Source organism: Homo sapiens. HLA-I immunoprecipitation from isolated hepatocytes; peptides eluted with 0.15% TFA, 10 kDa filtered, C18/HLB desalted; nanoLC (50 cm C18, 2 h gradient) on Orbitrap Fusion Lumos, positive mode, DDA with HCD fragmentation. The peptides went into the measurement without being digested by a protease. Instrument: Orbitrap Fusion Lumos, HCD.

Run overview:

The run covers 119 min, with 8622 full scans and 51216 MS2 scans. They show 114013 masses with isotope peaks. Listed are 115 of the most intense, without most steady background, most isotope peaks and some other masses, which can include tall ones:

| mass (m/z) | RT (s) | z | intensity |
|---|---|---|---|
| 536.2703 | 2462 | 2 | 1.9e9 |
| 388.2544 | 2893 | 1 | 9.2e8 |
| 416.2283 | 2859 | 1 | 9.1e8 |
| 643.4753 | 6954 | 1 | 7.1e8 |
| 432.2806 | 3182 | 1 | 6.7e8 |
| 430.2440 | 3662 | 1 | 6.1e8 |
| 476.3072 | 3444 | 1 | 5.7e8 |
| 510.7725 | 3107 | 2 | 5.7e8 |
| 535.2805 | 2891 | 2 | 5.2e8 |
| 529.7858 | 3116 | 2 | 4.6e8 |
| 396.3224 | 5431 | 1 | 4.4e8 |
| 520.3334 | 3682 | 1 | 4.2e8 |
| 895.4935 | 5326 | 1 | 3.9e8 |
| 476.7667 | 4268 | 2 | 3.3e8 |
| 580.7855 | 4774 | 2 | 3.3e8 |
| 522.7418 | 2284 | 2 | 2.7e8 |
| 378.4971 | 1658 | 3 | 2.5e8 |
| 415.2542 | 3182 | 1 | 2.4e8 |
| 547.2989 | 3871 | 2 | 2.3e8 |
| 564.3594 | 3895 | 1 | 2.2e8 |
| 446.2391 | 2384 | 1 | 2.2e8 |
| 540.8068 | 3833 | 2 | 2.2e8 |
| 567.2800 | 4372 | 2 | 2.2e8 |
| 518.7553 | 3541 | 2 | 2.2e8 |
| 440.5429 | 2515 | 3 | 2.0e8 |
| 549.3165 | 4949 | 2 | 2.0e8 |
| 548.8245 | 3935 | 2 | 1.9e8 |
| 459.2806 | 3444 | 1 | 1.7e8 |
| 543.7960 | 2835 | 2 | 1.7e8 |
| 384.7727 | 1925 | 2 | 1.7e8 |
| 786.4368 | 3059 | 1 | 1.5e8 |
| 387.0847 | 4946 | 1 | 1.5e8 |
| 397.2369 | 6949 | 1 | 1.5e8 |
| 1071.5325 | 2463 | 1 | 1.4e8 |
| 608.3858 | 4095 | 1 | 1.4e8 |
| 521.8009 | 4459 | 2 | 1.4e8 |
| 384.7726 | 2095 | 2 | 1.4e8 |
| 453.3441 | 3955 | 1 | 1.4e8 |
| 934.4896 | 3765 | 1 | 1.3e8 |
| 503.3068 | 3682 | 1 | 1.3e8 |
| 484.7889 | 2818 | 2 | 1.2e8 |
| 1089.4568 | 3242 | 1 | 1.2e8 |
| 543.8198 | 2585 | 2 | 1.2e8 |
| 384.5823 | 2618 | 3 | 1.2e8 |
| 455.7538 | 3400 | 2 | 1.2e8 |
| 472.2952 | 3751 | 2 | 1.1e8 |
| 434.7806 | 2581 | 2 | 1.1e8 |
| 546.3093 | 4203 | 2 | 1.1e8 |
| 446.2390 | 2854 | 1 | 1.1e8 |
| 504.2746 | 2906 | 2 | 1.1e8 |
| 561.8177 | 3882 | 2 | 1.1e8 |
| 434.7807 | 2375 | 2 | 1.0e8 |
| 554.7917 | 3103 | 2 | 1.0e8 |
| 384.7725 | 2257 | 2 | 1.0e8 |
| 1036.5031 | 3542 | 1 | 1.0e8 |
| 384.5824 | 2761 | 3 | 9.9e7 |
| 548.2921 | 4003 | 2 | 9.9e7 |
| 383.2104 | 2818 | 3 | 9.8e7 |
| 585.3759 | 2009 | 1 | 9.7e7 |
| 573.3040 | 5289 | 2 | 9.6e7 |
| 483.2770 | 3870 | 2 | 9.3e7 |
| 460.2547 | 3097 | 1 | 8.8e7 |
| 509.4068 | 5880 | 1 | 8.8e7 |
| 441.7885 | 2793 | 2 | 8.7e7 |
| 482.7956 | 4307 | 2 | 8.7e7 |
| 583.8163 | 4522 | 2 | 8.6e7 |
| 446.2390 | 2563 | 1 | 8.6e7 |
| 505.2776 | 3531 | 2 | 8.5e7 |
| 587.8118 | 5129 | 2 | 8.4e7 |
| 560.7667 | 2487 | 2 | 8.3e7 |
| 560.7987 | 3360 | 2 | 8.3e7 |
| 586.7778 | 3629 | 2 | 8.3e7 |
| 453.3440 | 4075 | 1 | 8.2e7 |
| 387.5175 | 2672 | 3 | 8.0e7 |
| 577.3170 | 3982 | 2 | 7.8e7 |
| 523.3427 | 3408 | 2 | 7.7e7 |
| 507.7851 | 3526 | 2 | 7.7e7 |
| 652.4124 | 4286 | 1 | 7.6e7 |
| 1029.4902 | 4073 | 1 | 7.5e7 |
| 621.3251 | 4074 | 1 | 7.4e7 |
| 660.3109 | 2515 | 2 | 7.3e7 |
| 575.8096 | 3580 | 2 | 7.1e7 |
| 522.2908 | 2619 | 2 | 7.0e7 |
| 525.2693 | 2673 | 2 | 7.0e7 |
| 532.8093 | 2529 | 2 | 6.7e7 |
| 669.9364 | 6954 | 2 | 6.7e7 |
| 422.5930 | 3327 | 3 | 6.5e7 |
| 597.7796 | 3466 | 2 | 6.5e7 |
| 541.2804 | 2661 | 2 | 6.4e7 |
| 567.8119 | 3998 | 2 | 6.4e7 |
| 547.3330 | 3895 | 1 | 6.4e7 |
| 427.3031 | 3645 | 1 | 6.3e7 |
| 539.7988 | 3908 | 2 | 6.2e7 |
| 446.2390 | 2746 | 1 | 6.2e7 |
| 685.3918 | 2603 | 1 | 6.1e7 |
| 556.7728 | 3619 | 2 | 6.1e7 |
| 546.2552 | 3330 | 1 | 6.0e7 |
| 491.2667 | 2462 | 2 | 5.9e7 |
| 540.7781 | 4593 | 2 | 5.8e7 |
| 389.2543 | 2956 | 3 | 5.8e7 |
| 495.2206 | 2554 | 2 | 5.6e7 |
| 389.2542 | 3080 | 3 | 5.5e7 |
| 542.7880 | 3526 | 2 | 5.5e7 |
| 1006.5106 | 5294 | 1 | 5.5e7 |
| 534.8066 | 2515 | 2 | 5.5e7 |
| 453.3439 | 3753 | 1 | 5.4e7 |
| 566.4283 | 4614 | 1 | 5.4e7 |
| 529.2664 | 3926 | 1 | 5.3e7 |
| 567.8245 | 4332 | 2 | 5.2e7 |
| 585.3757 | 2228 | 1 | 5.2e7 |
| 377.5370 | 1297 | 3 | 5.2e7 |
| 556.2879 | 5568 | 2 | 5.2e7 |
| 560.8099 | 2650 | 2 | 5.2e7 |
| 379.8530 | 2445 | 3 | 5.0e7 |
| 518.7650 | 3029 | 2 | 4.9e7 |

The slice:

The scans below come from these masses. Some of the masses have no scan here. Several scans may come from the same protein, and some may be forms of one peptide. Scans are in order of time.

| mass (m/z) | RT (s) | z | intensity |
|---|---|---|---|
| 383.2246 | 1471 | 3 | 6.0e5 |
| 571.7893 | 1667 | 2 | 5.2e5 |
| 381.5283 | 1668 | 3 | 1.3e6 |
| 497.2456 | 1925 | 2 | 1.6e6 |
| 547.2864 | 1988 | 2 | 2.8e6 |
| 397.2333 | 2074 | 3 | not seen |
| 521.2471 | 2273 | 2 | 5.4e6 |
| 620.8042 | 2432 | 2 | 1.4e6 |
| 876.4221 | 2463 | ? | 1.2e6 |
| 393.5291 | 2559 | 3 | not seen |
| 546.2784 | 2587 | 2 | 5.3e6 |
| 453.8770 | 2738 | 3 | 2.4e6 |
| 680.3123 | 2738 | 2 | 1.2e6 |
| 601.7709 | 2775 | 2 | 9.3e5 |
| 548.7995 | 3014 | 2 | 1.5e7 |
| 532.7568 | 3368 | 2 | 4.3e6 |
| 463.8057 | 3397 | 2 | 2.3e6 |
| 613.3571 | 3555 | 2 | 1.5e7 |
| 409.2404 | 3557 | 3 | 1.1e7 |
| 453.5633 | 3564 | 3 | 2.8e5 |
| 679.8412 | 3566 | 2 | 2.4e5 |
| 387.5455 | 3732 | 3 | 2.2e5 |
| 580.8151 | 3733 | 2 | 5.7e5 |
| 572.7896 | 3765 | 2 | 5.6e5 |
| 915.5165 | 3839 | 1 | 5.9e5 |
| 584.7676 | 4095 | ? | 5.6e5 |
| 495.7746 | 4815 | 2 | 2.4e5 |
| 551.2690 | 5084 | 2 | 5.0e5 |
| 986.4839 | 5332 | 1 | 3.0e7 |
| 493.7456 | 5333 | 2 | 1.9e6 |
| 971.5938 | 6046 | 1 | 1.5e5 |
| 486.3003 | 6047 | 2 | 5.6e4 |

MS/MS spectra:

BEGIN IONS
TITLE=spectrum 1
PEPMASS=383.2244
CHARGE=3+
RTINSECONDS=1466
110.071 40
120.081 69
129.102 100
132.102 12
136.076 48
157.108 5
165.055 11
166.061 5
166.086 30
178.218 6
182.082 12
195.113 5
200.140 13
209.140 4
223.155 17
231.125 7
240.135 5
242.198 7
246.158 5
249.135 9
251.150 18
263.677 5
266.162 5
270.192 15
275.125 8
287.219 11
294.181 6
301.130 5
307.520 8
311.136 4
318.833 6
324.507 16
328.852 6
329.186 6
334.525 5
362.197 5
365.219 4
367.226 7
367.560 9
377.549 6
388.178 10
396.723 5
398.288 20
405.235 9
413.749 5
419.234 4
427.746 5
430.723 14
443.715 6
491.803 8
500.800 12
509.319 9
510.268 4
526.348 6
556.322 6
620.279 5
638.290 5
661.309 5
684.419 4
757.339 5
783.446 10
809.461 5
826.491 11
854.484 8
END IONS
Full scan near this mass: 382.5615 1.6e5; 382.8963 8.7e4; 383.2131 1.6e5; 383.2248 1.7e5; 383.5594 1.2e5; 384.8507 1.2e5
Assigned peaks: 166.086 (y1); 294.181 (y2); 365.219 (y3); 270.192 (b2); 398.288 (b3); 526.348 (b4); 263.677 (b4^2); 783.446 (b6); 854.484 (b7); 427.746 (b7^2); 509.319 (b4-NH3); 419.234 (b7-NH3^2); 242.198 (a2); 826.491 (a7); 377.549 (precursor-NH3^3); 120.081 (imm(F))
What it could be: {"RLKQQEAKF": 0.99}
Protein: Nesprin-2 (SYNE2, Q8WXH0)

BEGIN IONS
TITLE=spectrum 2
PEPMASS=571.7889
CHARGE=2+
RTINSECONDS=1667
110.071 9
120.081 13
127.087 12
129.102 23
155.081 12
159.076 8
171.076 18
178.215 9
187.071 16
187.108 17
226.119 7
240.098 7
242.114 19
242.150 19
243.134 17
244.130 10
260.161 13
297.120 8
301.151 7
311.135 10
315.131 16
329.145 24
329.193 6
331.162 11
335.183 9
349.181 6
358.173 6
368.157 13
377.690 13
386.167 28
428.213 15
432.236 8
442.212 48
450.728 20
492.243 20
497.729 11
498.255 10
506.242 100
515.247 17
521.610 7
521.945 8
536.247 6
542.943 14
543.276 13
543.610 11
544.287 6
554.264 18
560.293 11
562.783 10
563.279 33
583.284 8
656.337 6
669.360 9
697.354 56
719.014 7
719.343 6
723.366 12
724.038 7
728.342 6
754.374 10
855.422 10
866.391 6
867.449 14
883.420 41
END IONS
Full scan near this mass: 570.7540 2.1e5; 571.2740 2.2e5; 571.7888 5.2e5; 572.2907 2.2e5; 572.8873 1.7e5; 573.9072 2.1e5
Assigned peaks: 260.161 (y2); 583.284 (y5); 867.449 (y7); 498.255 (y8^2); 432.236 (b3); 560.293 (b4); 697.354 (b5); 349.181 (b5^2); 754.374 (b6); 377.690 (b6^2); 883.420 (b7); 442.212 (b7^2); 506.242 (b8^2); 242.150 (y2-H2O); 243.134 (y2-NH3); 428.213 (y4-H2O); 866.391 (b7-NH3); 497.729 (b8-NH3^2); 669.360 (a5); 855.422 (a7); 562.783 (precursor-H2O^2); 563.279 (precursor-NH3^2); 159.076 (internal GE-CO); 187.071 (internal GE); 297.120 (internal GEQ-H2O); 315.131 (internal GEQ); 110.071 (imm(H)); 120.081 (imm(F))
What it could be: {"FQRQHGEQL": 0.99}
Protein: Pumilio homolog 1 (PUM1, Q14671)

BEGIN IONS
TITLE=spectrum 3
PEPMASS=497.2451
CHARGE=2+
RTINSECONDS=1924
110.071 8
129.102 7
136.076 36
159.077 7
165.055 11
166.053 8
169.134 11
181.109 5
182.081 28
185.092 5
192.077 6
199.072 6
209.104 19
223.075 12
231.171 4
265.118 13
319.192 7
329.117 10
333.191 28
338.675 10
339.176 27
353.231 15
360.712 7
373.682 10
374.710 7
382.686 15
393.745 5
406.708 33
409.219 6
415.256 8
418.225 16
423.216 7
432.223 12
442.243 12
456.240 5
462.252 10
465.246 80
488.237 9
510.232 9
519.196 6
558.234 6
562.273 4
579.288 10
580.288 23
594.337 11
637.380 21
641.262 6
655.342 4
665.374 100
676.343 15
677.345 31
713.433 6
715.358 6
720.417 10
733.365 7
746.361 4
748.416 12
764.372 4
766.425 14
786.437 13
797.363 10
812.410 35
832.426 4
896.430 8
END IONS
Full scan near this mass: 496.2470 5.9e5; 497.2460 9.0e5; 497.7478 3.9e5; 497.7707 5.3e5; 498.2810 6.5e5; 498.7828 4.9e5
Assigned peaks: 182.081 (y1); 329.117 (y2); 641.262 (y6); 797.363 (y7); 896.430 (y8); 353.231 (b3); 594.337 (b6); 665.374 (b7); 333.191 (b7^2); 812.410 (b8); 406.708 (b8^2); 265.118 (y2-CH4SO); 733.365 (y7-CH4SO); 748.416 (b8-CH4SO); 169.134 (a2); 637.380 (a7); 465.246 (precursor-CH4SO^2); 488.237 (precursor-H2O^2); 136.076 (imm(Y))
What it could be: {"PVRPSGAM[+15.9949]Y": 0.99}
Protein: Tyrosine aminotransferase (TAT, P17735)

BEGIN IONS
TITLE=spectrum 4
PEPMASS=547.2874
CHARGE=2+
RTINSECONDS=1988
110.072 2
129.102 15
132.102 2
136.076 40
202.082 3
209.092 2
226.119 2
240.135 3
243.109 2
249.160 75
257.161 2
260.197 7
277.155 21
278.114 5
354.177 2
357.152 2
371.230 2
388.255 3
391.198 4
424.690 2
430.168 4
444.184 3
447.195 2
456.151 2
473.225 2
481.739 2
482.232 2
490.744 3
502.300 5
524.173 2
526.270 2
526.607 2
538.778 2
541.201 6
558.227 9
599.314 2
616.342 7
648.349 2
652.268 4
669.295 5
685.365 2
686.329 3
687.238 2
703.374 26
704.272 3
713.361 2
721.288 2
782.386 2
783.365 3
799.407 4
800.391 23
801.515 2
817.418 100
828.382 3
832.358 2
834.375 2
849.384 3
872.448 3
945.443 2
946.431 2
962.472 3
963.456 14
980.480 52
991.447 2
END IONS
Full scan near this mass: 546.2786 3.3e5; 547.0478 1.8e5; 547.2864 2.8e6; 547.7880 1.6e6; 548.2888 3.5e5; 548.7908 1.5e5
Assigned peaks: 132.102 (y1); 260.197 (y2); 388.255 (y3); 502.300 (y4); 616.342 (y5); 703.374 (y6); 817.418 (y7); 980.480 (y8); 490.744 (y8^2); 277.155 (b2); 391.198 (b3); 834.375 (b7); 962.472 (b8); 481.739 (b8^2); 371.230 (y3-NH3); 599.314 (y5-NH3); 685.365 (y6-H2O); 799.407 (y7-H2O); 800.391 (y7-NH3); 963.456 (y8-NH3); 482.232 (y8-NH3^2); 945.443 (b8-NH3); 473.225 (b8-NH3^2); 249.160 (a2); 538.778 (precursor-NH3^2); 202.082 (internal NS); 243.109 (internal NQ); 257.161 (internal QK); 278.114 (internal YN); 357.152 (internal NNQ); 430.168 (internal NSNN); 444.184 (internal SNNQ); 136.076 (imm(Y))
What it could be: {"IYNSNNQKI": 0.99}
Protein: Fibrinogen gamma chain (FGG, P02679)

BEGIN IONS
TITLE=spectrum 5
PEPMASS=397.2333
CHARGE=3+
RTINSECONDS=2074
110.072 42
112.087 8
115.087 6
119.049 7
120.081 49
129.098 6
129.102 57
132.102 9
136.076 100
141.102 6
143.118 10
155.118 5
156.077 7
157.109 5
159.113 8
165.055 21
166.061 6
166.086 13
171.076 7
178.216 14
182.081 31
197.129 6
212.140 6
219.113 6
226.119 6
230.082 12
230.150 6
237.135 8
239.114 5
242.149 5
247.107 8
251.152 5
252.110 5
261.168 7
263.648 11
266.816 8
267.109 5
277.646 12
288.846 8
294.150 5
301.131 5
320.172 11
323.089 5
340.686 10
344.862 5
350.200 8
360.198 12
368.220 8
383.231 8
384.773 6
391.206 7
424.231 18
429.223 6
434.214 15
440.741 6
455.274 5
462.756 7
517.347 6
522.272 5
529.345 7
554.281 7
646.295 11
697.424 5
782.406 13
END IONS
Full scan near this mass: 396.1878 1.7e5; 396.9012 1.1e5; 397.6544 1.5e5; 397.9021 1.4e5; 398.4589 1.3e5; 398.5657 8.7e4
Assigned peaks: -
What it could be: no confident match

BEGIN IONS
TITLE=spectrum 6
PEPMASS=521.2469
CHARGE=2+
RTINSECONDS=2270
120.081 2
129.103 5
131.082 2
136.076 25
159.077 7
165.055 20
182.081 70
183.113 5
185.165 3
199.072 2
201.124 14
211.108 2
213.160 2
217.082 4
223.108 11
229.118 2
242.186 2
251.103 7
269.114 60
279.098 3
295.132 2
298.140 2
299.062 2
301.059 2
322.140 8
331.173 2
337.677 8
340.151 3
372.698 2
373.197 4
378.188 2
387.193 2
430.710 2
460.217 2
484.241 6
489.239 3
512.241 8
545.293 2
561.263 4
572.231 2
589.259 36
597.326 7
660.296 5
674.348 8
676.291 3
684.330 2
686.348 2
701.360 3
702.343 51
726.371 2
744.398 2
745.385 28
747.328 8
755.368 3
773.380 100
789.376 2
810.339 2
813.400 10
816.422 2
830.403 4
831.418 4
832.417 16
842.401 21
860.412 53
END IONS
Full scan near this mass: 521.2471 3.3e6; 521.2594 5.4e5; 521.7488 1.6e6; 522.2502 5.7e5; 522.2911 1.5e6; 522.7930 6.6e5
Assigned peaks: 182.081 (y1); 269.114 (y2); 340.151 (y3); 331.173 (b3); 460.217 (b4); 589.259 (b5); 295.132 (b5^2); 702.343 (b6); 773.380 (b7); 387.193 (b7^2); 860.412 (b8); 430.710 (b8^2); 251.103 (y2-H2O); 322.140 (y3-H2O); 572.231 (b5-NH3); 684.330 (b6-H2O); 755.368 (b7-H2O); 378.188 (b7-H2O^2); 842.401 (b8-H2O); 561.263 (a5); 674.348 (a6); 745.385 (a7); 832.417 (a8); 512.241 (precursor-H2O^2); 131.082 (internal AS-CO); 159.077 (internal AS); 136.076 (imm(Y))
What it could be: {"SSREEIASY": 0.99}
Protein: Tyrosine aminotransferase (TAT, P17735)

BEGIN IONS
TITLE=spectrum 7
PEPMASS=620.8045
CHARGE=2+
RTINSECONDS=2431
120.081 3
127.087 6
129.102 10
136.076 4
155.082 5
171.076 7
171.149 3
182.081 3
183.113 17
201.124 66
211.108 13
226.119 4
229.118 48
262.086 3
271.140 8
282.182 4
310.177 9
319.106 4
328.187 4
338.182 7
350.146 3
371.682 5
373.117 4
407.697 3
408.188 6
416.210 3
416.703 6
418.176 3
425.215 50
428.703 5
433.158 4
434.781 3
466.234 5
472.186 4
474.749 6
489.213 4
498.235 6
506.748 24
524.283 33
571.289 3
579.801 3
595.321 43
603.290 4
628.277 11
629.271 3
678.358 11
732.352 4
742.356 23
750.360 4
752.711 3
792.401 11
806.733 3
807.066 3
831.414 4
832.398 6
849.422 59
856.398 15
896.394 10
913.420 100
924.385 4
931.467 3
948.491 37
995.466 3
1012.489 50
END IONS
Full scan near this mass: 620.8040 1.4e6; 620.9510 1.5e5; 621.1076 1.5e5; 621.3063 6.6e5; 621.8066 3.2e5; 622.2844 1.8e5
Assigned peaks: 182.081 (y1); 338.182 (y2); 425.215 (y3); 524.283 (y4); 595.321 (y5); 742.356 (y6); 371.682 (y6^2); 856.398 (y7); 428.703 (y7^2); 913.420 (y8); 1012.489 (y9); 506.748 (y9^2); 229.118 (b2); 328.187 (b3); 408.188 (y3-NH3); 678.358 (y6-CH4SO); 792.401 (y7-CH4SO); 849.422 (y8-CH4SO); 896.394 (y8-NH3); 948.491 (y9-CH4SO); 995.466 (y9-NH3); 474.749 (y9-CH4SO^2); 498.235 (y9-NH3^2); 211.108 (b2-H2O); 310.177 (b3-H2O); 628.277 (b6-H2O); 201.124 (a2); 262.086 (internal NM[+15.9949]); 271.140 (internal VGN); 319.106 (internal GNM[+15.9949]); 418.176 (internal VGNM[+15.9949]); 136.076 (imm(Y))
What it could be: {"EVVGNM[+15.9949]AVSRY": 0.99}
Protein: Actin-binding protein IPP (IPP, Q9Y573)

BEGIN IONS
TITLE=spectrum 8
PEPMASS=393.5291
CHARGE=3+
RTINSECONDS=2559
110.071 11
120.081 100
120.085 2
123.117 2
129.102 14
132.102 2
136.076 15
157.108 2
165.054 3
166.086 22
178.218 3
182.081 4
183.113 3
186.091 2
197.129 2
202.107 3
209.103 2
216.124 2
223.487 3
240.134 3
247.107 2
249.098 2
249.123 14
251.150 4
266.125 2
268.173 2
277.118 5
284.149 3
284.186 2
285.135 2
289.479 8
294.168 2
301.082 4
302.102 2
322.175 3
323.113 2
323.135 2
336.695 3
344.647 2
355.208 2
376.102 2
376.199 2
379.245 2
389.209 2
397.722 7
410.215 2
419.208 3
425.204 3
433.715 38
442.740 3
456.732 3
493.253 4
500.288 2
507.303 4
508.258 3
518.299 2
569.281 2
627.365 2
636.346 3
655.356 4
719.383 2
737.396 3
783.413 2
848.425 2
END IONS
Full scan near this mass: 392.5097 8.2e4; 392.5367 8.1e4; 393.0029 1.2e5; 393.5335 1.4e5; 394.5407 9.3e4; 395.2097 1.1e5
Assigned peaks: 166.086 (y1); 294.168 (b2); 508.258 (b4); 376.199 (b6^2); 433.715 (b7^2); 425.204 (b7-NH3^2); 110.071 (imm(H)); 120.081 (imm(F))
What it could be: {"RHVDRSDFF": 0.98}
Protein: Poly(A) polymerase alpha (PAPOLA, P51003)

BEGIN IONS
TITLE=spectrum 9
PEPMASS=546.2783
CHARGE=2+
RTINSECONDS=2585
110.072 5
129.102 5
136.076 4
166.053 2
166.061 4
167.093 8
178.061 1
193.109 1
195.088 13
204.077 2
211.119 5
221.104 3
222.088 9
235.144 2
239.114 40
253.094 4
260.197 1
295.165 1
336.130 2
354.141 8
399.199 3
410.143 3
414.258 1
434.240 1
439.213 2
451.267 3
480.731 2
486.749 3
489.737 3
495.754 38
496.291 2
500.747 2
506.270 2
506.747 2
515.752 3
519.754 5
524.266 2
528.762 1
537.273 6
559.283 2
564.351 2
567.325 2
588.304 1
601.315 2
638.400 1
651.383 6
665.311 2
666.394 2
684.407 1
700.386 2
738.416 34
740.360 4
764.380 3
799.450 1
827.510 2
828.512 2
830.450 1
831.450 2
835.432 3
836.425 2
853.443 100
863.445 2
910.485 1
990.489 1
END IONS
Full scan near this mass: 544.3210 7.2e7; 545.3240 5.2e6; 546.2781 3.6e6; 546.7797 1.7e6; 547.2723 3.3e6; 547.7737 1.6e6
Assigned peaks: 295.165 (y2); 451.267 (y3); 564.351 (y4); 651.383 (y5); 738.416 (y6); 853.443 (y7); 495.754 (y8^2); 239.114 (b2); 354.141 (b3); 399.199 (b7^2); 480.731 (b8^2); 434.240 (y3-NH3); 835.432 (y7-H2O); 486.749 (y8-H2O^2); 221.104 (b2-H2O); 336.130 (b3-H2O); 211.119 (a2); 537.273 (precursor-H2O^2); 253.094 (internal HD); 110.072 (imm(H)); 136.076 (imm(Y))
What it could be: {"THDSSIRYL": 0.99}
Protein: Fibrinogen gamma chain (FGG, P02679)

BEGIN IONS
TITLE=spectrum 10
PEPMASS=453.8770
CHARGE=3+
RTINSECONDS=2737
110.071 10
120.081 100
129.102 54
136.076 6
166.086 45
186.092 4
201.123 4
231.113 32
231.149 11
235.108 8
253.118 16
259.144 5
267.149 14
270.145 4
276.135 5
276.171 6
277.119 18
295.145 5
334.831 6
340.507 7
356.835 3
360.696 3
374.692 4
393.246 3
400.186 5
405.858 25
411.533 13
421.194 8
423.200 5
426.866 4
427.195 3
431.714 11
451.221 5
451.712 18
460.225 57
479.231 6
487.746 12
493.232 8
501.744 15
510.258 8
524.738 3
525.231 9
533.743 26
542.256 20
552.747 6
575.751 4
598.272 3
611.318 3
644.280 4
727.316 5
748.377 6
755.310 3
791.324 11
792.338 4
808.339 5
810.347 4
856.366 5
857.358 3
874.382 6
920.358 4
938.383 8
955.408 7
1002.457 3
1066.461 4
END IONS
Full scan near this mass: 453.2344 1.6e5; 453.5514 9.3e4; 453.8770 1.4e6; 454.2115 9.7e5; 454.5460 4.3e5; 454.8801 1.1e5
Assigned peaks: 166.086 (y1); 276.171 (b2); 611.318 (b5); 748.377 (b6); 374.692 (b6^2); 431.714 (b7^2); 460.225 (b8^2); 533.743 (b9^2); 276.135 (y2-H2O); 277.119 (y2-NH3); 920.358 (y8-NH3); 259.144 (b2-NH3); 423.200 (b7-NH3^2); 451.221 (b8-H2O^2); 451.712 (b8-NH3^2); 524.738 (b9-H2O^2); 525.231 (b9-NH3^2); 267.149 (internal FF-CO); 295.145 (internal FF); 110.071 (imm(H)); 120.081 (imm(F))
What it could be: {"KFFTSHNGM[+15.9949]QF": 0.99}
Protein: Fibrinogen gamma chain (FGG, P02679)

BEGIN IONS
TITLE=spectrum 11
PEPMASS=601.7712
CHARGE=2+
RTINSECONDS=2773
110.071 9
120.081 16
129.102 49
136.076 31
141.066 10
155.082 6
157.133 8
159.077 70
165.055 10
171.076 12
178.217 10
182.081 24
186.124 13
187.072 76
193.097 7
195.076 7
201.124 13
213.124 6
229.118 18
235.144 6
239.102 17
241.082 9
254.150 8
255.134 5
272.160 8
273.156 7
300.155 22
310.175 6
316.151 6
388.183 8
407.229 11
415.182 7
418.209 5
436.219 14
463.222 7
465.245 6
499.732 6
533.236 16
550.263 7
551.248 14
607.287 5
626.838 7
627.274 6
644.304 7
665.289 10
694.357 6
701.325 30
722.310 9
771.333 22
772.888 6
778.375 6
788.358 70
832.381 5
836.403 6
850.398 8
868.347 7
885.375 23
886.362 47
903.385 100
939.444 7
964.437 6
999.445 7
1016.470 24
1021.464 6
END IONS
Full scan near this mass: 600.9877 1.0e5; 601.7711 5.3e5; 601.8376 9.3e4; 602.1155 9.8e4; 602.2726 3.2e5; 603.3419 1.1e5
Assigned peaks: 182.081 (y1); 239.102 (y2); 644.304 (y5); 701.325 (y6); 788.358 (y7); 903.385 (y8); 1016.470 (y9); 187.072 (b2); 300.155 (b3); 415.182 (b4); 850.398 (b8); 964.437 (b9); 1021.464 (b10); 627.274 (y5-NH3); 771.333 (y7-NH3); 885.375 (y8-H2O); 886.362 (y8-NH3); 999.445 (y9-NH3); 499.732 (y9-H2O^2); 832.381 (b8-H2O); 159.077 (a2); 272.160 (a3); 186.124 (internal GK); 201.124 (internal LD-CO); 229.118 (internal LD); 273.156 (internal SGK); 316.151 (internal LDS); 388.183 (internal DSGK); 436.219 (internal SGKY); 136.076 (imm(Y))
What it could be: {"DALDSGKYNGY": 0.99}
Protein: Tyrosine aminotransferase (TAT, P17735)

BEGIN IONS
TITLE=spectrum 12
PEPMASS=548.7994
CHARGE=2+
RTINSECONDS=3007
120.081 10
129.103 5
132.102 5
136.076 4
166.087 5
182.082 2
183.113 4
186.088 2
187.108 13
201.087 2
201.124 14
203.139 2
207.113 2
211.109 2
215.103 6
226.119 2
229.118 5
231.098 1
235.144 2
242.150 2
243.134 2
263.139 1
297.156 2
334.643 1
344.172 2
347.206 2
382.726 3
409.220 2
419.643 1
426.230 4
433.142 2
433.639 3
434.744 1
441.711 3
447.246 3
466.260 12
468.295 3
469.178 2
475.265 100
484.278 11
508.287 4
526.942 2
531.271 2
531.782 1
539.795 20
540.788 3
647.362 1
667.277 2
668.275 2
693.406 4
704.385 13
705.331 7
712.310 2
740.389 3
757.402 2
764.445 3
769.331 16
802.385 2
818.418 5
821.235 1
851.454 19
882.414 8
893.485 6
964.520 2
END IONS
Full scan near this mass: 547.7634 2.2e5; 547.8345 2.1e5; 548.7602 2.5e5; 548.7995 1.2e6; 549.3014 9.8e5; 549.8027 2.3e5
Assigned peaks: 166.087 (y1); 409.220 (y3); 508.287 (y4); 434.744 (y7^2); 484.278 (y8^2); 229.118 (b2); 466.260 (b8^2); 647.362 (y5-NH3); 704.385 (y6-NH3); 851.454 (y7-NH3); 426.230 (y7-NH3^2); 211.109 (b2-H2O); 757.402 (b7-H2O); 201.124 (a2); 539.795 (precursor-H2O^2); 187.108 (internal VS); 120.081 (imm(F))
What it could be: {"EVFGRVSRF": 0.98}
Protein: Nesprin-2 (SYNE2, Q8WXH0)

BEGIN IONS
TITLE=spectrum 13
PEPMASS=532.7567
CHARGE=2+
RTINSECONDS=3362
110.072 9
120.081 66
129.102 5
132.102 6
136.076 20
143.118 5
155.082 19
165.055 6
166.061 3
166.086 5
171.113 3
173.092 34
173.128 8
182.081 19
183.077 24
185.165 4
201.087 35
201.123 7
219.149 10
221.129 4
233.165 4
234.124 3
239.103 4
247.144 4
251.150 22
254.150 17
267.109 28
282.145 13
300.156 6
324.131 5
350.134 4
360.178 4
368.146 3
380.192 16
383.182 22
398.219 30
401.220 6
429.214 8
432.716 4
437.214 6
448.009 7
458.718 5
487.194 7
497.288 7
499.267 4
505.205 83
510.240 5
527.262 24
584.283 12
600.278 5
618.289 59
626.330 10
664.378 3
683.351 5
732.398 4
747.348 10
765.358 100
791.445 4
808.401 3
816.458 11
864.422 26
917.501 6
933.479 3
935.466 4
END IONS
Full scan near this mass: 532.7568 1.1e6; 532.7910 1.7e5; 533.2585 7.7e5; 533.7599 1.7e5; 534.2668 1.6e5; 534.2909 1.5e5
Assigned peaks: 182.081 (y1); 239.103 (y2); 368.146 (y3); 505.205 (y4); 618.289 (y5); 765.358 (y6); 383.182 (y6^2); 864.422 (y7); 432.716 (y7^2); 935.466 (y8); 201.087 (b2); 300.156 (b3); 350.134 (y3-H2O); 487.194 (y4-H2O); 600.278 (y5-H2O); 747.348 (y6-H2O); 183.077 (b2-H2O); 282.145 (b3-H2O); 429.214 (b4-H2O); 808.401 (b7-H2O); 173.092 (a2); 143.118 (internal AV-CO); 171.113 (internal AV); 219.149 (internal VF-CO); 247.144 (internal VF); 251.150 (internal IH); 267.109 (internal HE); 324.131 (internal HEG); 380.192 (internal IHE); 398.219 (internal FIH); 437.214 (internal IHEG); 497.288 (internal VFIH); 527.262 (internal FIHE); 110.072 (imm(H)); 120.081 (imm(F)); 136.076 (imm(Y))
What it could be: {"EAVFIHEGY": 0.99}
Protein: Mannan-binding lectin serine protease 2 (MASP2, O00187)

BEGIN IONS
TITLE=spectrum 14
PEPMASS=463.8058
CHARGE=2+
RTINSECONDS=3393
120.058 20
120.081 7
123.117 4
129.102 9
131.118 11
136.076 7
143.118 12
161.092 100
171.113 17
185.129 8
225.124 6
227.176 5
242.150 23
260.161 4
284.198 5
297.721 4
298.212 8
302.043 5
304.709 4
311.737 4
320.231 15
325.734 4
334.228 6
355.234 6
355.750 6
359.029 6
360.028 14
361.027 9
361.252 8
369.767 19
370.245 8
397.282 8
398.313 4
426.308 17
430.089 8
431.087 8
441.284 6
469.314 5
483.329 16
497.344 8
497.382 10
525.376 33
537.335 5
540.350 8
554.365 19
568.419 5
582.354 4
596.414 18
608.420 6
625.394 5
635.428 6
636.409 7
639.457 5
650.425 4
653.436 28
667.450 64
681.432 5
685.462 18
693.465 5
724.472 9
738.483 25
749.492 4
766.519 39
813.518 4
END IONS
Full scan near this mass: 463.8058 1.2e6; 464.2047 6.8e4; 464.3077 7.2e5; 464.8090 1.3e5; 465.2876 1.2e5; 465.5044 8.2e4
Assigned peaks: 161.092 (y2); 260.161 (y3); 685.462 (y7); 813.518 (y8); 242.150 (b2); 370.245 (b3); 483.329 (b4); 596.414 (b5); 667.450 (b6); 334.228 (b6^2); 766.519 (b7); 225.124 (b2-NH3); 650.425 (b6-NH3); 749.492 (b7-NH3); 568.419 (a5); 639.457 (a6); 143.118 (internal AV-CO); 171.113 (internal AV); 185.129 (internal LA); 227.176 (internal IL); 284.198 (internal LAV); 298.212 (internal ILA); 355.234 (internal LAVA); 397.282 (internal ILAV); 426.308 (internal KILA)
What it could be: {"LQKILAVAA": 0.99}
Protein: Tyrosine aminotransferase (TAT, P17735)

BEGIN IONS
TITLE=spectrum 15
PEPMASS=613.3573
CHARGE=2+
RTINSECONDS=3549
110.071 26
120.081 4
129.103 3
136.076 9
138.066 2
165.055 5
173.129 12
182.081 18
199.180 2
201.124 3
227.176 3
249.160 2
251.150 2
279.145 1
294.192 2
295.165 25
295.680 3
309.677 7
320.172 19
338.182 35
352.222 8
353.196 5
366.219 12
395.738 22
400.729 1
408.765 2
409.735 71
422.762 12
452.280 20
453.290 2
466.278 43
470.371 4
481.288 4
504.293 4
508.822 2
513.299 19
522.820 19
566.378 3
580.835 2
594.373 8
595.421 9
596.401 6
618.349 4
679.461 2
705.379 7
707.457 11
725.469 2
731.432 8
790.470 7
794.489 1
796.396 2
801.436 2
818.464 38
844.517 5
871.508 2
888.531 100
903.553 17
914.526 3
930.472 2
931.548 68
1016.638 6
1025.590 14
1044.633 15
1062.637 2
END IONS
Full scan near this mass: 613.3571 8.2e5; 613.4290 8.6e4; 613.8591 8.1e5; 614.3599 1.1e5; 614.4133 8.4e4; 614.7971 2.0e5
Assigned peaks: 182.081 (y1); 295.165 (y2); 888.531 (y7); 1025.590 (y8); 513.299 (y8^2); 201.124 (b2); 338.182 (b3); 705.379 (b6); 353.196 (b6^2); 818.464 (b7); 409.735 (b7^2); 931.548 (b8); 466.278 (b8^2); 1044.633 (b9); 522.820 (b9^2); 618.349 (y5-NH3); 871.508 (y7-NH3); 320.172 (b3-H2O); 801.436 (b7-NH3); 400.729 (b7-H2O^2); 914.526 (b8-NH3); 173.129 (a2); 790.470 (a7); 903.553 (a8); 1016.638 (a9); 199.180 (internal LI-CO); 227.176 (internal LI); 251.150 (internal LH); 481.288 (internal PRNL); 594.373 (internal PRNLI); 707.457 (internal PRNLIL); 110.071 (imm(H)); 136.076 (imm(Y))
What it could be: {"SLHPRNLILY": 0.99}
Protein: Fibrinogen gamma chain (FGG, P02679)

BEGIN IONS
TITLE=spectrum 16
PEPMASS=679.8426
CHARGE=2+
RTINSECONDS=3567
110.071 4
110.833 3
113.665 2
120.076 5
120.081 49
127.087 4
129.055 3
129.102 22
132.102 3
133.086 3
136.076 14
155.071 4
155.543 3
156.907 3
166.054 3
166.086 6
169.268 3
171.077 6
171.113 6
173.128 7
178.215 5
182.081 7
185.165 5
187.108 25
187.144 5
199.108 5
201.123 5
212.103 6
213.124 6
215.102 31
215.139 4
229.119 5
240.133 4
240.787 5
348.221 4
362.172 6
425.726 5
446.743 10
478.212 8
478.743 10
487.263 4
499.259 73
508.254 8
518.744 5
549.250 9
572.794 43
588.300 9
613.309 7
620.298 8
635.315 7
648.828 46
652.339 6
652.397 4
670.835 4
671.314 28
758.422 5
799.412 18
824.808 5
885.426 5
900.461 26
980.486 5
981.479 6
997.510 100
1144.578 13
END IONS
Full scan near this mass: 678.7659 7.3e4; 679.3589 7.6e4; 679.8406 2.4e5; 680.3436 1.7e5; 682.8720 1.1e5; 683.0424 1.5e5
Assigned peaks: 166.086 (y1); 508.254 (y4); 671.314 (y5); 799.412 (y6); 900.461 (y7); 997.510 (y8); 499.259 (y8^2); 1144.578 (y9); 572.794 (y9^2); 215.102 (b2); 362.172 (b3); 980.486 (y8-NH3); 588.300 (b10-H2O^2); 187.108 (a2); 670.835 (precursor-H2O^2); 171.113 (internal PT-CO); 199.108 (internal PT); 120.081 (imm(F)); 136.076 (imm(Y))
What it could be: {"DVFPTKYGREF": 0.99}
Protein: MOB kinase activator 2 (MOB2, Q70IA6)

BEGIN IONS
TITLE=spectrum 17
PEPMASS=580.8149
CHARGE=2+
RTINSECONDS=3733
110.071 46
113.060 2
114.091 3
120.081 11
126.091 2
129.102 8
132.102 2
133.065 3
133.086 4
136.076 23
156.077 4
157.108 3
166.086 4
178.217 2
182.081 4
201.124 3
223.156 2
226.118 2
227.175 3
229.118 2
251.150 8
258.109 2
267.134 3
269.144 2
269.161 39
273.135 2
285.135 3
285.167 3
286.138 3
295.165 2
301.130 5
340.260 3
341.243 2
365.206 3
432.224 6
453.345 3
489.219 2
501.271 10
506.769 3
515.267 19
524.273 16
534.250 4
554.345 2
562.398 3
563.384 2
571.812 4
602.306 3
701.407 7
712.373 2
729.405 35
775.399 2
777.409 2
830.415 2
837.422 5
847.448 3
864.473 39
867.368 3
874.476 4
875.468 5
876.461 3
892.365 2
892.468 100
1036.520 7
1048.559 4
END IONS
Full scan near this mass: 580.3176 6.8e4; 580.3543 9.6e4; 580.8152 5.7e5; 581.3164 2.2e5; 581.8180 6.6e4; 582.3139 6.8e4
Assigned peaks: 132.102 (y1); 269.161 (y2); 432.224 (y3); 876.461 (y7); 285.167 (b2); 729.405 (b6); 365.206 (b6^2); 892.468 (b7); 515.267 (b8^2); 114.091 (y1-H2O); 251.150 (y2-H2O); 712.373 (b6-NH3); 701.407 (a6); 864.473 (a7); 571.812 (precursor-H2O^2); 201.124 (internal SL); 226.118 (internal QP); 273.135 (internal YH-CO); 301.130 (internal YH); 110.071 (imm(H)); 120.081 (imm(F)); 136.076 (imm(Y))
What it could be: {"RQPSLFYHL": 0.99}
Protein: Mitogen-activated protein kinase kinase kinase 15 (MAP3K15, Q6ZN16) (or a close relative)

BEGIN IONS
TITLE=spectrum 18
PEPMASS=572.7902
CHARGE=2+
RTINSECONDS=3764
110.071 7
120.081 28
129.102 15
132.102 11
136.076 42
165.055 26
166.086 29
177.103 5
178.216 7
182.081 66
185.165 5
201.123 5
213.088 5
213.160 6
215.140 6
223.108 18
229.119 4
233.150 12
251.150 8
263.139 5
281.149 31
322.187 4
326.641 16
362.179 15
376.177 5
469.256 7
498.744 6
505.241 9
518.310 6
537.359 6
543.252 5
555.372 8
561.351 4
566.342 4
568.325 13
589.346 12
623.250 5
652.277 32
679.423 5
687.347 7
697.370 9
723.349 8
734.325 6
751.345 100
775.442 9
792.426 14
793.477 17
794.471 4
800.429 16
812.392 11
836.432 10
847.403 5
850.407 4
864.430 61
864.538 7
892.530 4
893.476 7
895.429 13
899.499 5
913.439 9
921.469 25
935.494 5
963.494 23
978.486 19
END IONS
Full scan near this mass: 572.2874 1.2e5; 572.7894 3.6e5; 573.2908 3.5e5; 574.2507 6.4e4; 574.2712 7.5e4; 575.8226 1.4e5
Assigned peaks: 182.081 (y1); 281.149 (y2); 505.241 (b4); 652.277 (b5); 326.641 (b5^2); 751.345 (b6); 376.177 (b6^2); 864.430 (b7); 963.494 (b8); 263.139 (y2-H2O); 687.347 (b6-CH4SO); 734.325 (b6-NH3); 800.429 (b7-CH4SO); 847.403 (b7-NH3); 899.499 (b8-CH4SO); 723.349 (a6); 836.432 (a7); 185.165 (internal VI-CO); 213.160 (internal VI); 120.081 (imm(F)); 136.076 (imm(Y))
What it could be: {"KNFDM[+15.9949]VIVY": 0.99}
Protein: FACT complex subunit SPT16 (SUPT16H, Q9Y5B9)

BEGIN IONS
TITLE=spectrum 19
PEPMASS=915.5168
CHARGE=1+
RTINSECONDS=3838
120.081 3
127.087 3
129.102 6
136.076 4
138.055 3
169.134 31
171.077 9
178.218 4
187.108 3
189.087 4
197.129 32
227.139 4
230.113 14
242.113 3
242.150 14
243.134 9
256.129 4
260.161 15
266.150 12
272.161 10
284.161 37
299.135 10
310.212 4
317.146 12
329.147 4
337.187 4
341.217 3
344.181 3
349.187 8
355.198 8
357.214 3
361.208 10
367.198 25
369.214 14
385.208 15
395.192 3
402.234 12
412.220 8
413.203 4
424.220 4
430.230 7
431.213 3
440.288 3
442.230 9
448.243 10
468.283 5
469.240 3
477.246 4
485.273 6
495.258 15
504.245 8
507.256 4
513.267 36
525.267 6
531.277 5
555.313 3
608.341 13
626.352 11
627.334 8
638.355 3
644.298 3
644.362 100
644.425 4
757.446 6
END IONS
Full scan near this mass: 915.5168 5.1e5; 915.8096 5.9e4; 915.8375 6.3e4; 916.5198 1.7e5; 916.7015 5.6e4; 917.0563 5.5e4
Assigned peaks: 260.161 (y2); 361.208 (y3); 448.243 (y4); 644.362 (y6); 757.446 (y7); 272.161 (b3); 369.214 (b4); 468.283 (b5); 555.313 (b6); 242.150 (y2-H2O); 430.230 (y4-H2O); 431.213 (y4-NH3); 626.352 (y6-H2O); 627.334 (y6-NH3); 638.355 (b7-H2O); 341.217 (a4); 440.288 (a5); 266.150 (internal PVS-H2O); 284.161 (internal PVS); 299.135 (internal STQ-H2O); 310.212 (internal IPV); 317.146 (internal STQ); 385.208 (internal PVST); 513.267 (internal PVSTQ)
What it could be: {"SAIPVSTQL": 0.99}
Protein: Protein bicaudal C homolog 1 (BICC1, Q9H694)

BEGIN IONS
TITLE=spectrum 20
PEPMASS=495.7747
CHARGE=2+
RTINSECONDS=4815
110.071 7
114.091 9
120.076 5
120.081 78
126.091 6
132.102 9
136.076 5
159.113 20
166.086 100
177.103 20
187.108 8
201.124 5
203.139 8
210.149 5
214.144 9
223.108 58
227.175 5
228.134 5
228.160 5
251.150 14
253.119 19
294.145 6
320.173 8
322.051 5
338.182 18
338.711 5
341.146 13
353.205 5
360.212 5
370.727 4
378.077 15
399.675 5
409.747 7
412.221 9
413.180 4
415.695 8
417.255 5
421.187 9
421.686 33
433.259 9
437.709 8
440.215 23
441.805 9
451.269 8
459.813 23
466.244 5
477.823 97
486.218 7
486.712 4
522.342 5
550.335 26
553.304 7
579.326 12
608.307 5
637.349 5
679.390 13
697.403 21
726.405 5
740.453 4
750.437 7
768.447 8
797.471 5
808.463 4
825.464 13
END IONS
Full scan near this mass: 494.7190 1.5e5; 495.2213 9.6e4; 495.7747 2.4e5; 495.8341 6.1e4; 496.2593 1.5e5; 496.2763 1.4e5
Assigned peaks: 166.086 (y1); 223.108 (y2); 294.145 (y3); 251.150 (b2); 338.182 (b3); 451.269 (b4); 550.335 (b5); 697.403 (b6); 768.447 (b7); 825.464 (b8); 320.173 (b3-H2O); 433.259 (b4-H2O); 679.390 (b6-H2O); 750.437 (b7-H2O); 522.342 (a5); 797.471 (a8); 201.124 (internal SI); 110.071 (imm(H)); 120.081 (imm(F))
What it could be: {"LHSIVFAGF": 0.99}
Protein: Acetyl-coenzyme A synthetase, cytoplasmic (ACSS2, Q9NR19)

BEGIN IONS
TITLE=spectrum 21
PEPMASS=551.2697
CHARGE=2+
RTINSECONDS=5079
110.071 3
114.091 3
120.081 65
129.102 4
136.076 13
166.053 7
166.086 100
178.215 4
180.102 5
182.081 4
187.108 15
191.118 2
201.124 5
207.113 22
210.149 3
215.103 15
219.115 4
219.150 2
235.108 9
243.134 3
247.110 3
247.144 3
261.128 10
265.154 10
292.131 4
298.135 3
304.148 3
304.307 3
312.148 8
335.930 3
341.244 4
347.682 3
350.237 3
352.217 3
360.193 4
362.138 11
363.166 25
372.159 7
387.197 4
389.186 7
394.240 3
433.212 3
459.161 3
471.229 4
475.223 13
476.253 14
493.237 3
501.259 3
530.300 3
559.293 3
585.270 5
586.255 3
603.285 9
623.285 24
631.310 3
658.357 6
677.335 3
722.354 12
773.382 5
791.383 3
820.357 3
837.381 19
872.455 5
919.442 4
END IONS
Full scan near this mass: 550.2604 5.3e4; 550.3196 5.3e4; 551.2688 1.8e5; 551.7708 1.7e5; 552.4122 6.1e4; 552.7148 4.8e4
Assigned peaks: 166.086 (y1); 265.154 (y2); 235.108 (b2); 363.166 (b3); 476.253 (b4); 623.285 (b5); 722.354 (b6); 837.381 (b7); 247.144 (y2-H2O); 658.357 (b6-CH4SO); 773.382 (b7-CH4SO); 820.357 (b7-NH3); 872.455 (b8-CH4SO); 207.113 (a2); 187.108 (internal VD-CO); 215.103 (internal VD); 219.115 (internal M[+15.9949]V-CO); 247.110 (internal M[+15.9949]V); 261.128 (internal LM[+15.9949]); 292.131 (internal YQ); 360.193 (internal LM[+15.9949]V); 362.138 (internal M[+15.9949]VD); 389.186 (internal QLM[+15.9949]); 475.223 (internal LM[+15.9949]VD); 120.081 (imm(F)); 136.076 (imm(Y))
What it could be: {"AYQLM[+15.9949]VDVF": 0.99}
Protein: Pumilio homolog 1 (PUM1, Q14671)

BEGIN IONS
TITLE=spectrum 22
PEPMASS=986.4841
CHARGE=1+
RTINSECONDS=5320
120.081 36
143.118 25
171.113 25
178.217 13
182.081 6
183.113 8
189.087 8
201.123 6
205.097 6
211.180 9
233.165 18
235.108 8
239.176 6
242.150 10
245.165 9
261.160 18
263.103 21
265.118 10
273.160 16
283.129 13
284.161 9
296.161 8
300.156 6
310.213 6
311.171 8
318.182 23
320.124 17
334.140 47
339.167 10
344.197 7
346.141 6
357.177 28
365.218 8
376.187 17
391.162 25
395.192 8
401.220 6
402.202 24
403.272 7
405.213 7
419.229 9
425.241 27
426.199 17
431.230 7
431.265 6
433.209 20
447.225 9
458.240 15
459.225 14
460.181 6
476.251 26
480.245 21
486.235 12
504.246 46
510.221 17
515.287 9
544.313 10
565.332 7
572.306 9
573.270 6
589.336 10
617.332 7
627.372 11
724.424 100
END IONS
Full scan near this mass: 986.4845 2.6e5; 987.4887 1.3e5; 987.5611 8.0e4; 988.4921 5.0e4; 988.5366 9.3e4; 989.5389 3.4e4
Assigned peaks: 182.081 (y1); 283.129 (y2); 171.113 (b2); 242.150 (b3); 357.177 (b4); 504.246 (b5); 617.332 (b6); 265.118 (y2-H2O); 339.167 (b4-H2O); 486.235 (b5-H2O); 143.118 (a2); 476.251 (a5); 589.336 (a6); 300.156 (internal IAD); 334.140 (internal ADF); 376.187 (internal DFL); 447.225 (internal IADF); 120.081 (imm(F))
What it could be: {"GIADFLSTY": 0.99}
Protein: Fibrinogen gamma chain (FGG, P02679)

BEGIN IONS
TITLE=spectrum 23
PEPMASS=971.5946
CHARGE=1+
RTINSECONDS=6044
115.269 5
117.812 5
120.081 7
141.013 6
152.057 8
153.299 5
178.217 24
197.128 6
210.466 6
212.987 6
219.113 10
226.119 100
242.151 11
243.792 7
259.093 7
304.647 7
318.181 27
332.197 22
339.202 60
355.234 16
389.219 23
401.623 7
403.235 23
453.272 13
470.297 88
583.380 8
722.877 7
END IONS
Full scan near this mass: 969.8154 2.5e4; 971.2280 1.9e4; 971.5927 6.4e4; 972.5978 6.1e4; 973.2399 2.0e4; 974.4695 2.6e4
Assigned peaks: 470.297 (y4); 583.380 (y5); 219.113 (b2); 318.181 (b3); 389.219 (b4); 355.234 (y3-H2O); 453.272 (y4-NH3); 242.151 (internal AVA); 339.202 (internal LPQ); 120.081 (imm(F))
What it could be: {"FAVALPQLL": 0.90}
Protein: Cohesin subunit SA-2 (STAG2, Q8N3U4)

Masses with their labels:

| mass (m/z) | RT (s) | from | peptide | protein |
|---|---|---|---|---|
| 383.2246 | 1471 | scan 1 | RLKQQEAKF | SYNE2 |
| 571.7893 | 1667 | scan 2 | FQRQHGEQL | PUM1 |
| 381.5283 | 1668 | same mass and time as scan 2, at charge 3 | FQRQHGEQL | PUM1 |
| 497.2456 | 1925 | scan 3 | PVRPSGAM[+15.9949]Y | TAT |
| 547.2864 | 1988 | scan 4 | IYNSNNQKI | FGG |
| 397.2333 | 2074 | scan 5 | not assigned | - |
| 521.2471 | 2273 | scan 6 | SSREEIASY | TAT |
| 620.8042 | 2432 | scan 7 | EVVGNM[+15.9949]AVSRY | IPP |
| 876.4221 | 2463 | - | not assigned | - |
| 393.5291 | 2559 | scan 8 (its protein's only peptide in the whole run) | RHVDRSDFF | PAPOLA (rests on one peptide) |
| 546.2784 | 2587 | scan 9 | THDSSIRYL | FGG |
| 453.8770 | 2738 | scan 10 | KFFTSHNGM[+15.9949]QF | FGG |
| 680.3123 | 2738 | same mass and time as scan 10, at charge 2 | KFFTSHNGM[+15.9949]QF | FGG |
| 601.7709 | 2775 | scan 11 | DALDSGKYNGY | TAT |
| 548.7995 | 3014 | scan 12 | EVFGRVSRF | SYNE2 |
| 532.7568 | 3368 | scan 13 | EAVFIHEGY | MASP2 |
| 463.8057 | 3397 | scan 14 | LQKILAVAA | TAT |
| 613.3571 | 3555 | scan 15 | SLHPRNLILY | FGG |
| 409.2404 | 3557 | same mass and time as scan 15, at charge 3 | SLHPRNLILY | FGG |
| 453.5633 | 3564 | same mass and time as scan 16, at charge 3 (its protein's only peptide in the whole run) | DVFPTKYGREF | MOB2 (rests on one peptide) |
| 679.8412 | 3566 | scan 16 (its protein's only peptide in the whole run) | DVFPTKYGREF | MOB2 (rests on one peptide) |
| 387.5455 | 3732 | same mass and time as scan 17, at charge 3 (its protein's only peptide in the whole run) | RQPSLFYHL | MAP3K15 (or a close relative) (rests on one peptide) |
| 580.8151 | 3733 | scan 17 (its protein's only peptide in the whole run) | RQPSLFYHL | MAP3K15 (or a close relative) (rests on one peptide) |
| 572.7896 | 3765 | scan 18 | KNFDM[+15.9949]VIVY | SUPT16H |
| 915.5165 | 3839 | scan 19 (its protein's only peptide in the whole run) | SAIPVSTQL | BICC1 (rests on one peptide) |
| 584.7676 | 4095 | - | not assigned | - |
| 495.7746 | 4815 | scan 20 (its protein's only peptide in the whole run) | LHSIVFAGF | ACSS2 (rests on one peptide) |
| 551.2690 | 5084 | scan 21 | AYQLM[+15.9949]VDVF | PUM1 |
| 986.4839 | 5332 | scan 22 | GIADFLSTY | FGG |
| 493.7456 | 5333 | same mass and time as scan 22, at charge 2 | GIADFLSTY | FGG |
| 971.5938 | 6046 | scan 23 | FAVALPQLL | STAG2 |
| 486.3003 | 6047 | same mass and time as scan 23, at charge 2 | FAVALPQLL | STAG2 |

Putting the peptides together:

- Scans 1 and 12: 2 peptides of Nesprin-2 (SYNE2, Q8WXH0). These scans cover residues 5400-5408 and 6335-6343 of its 6885 residues.
- Scans 2 and 21: 2 peptides of Pumilio homolog 1 (PUM1, Q14671). These scans cover residues 85-93 and 889-897 of its 1186 residues.
- Scans 3, 6, 11 and 14: 4 peptides of Tyrosine aminotransferase (TAT, P17735). These scans cover residues 99-109, 117-125, 230-238 and 365-373 of its 454 residues.
- Scans 4, 9, 10, 15 and 22: 5 peptides of Fibrinogen gamma chain (FGG, P02679). These scans cover residues 4-13, 50-58, 128-136, 139-147 and 328-338 of its 453 residues.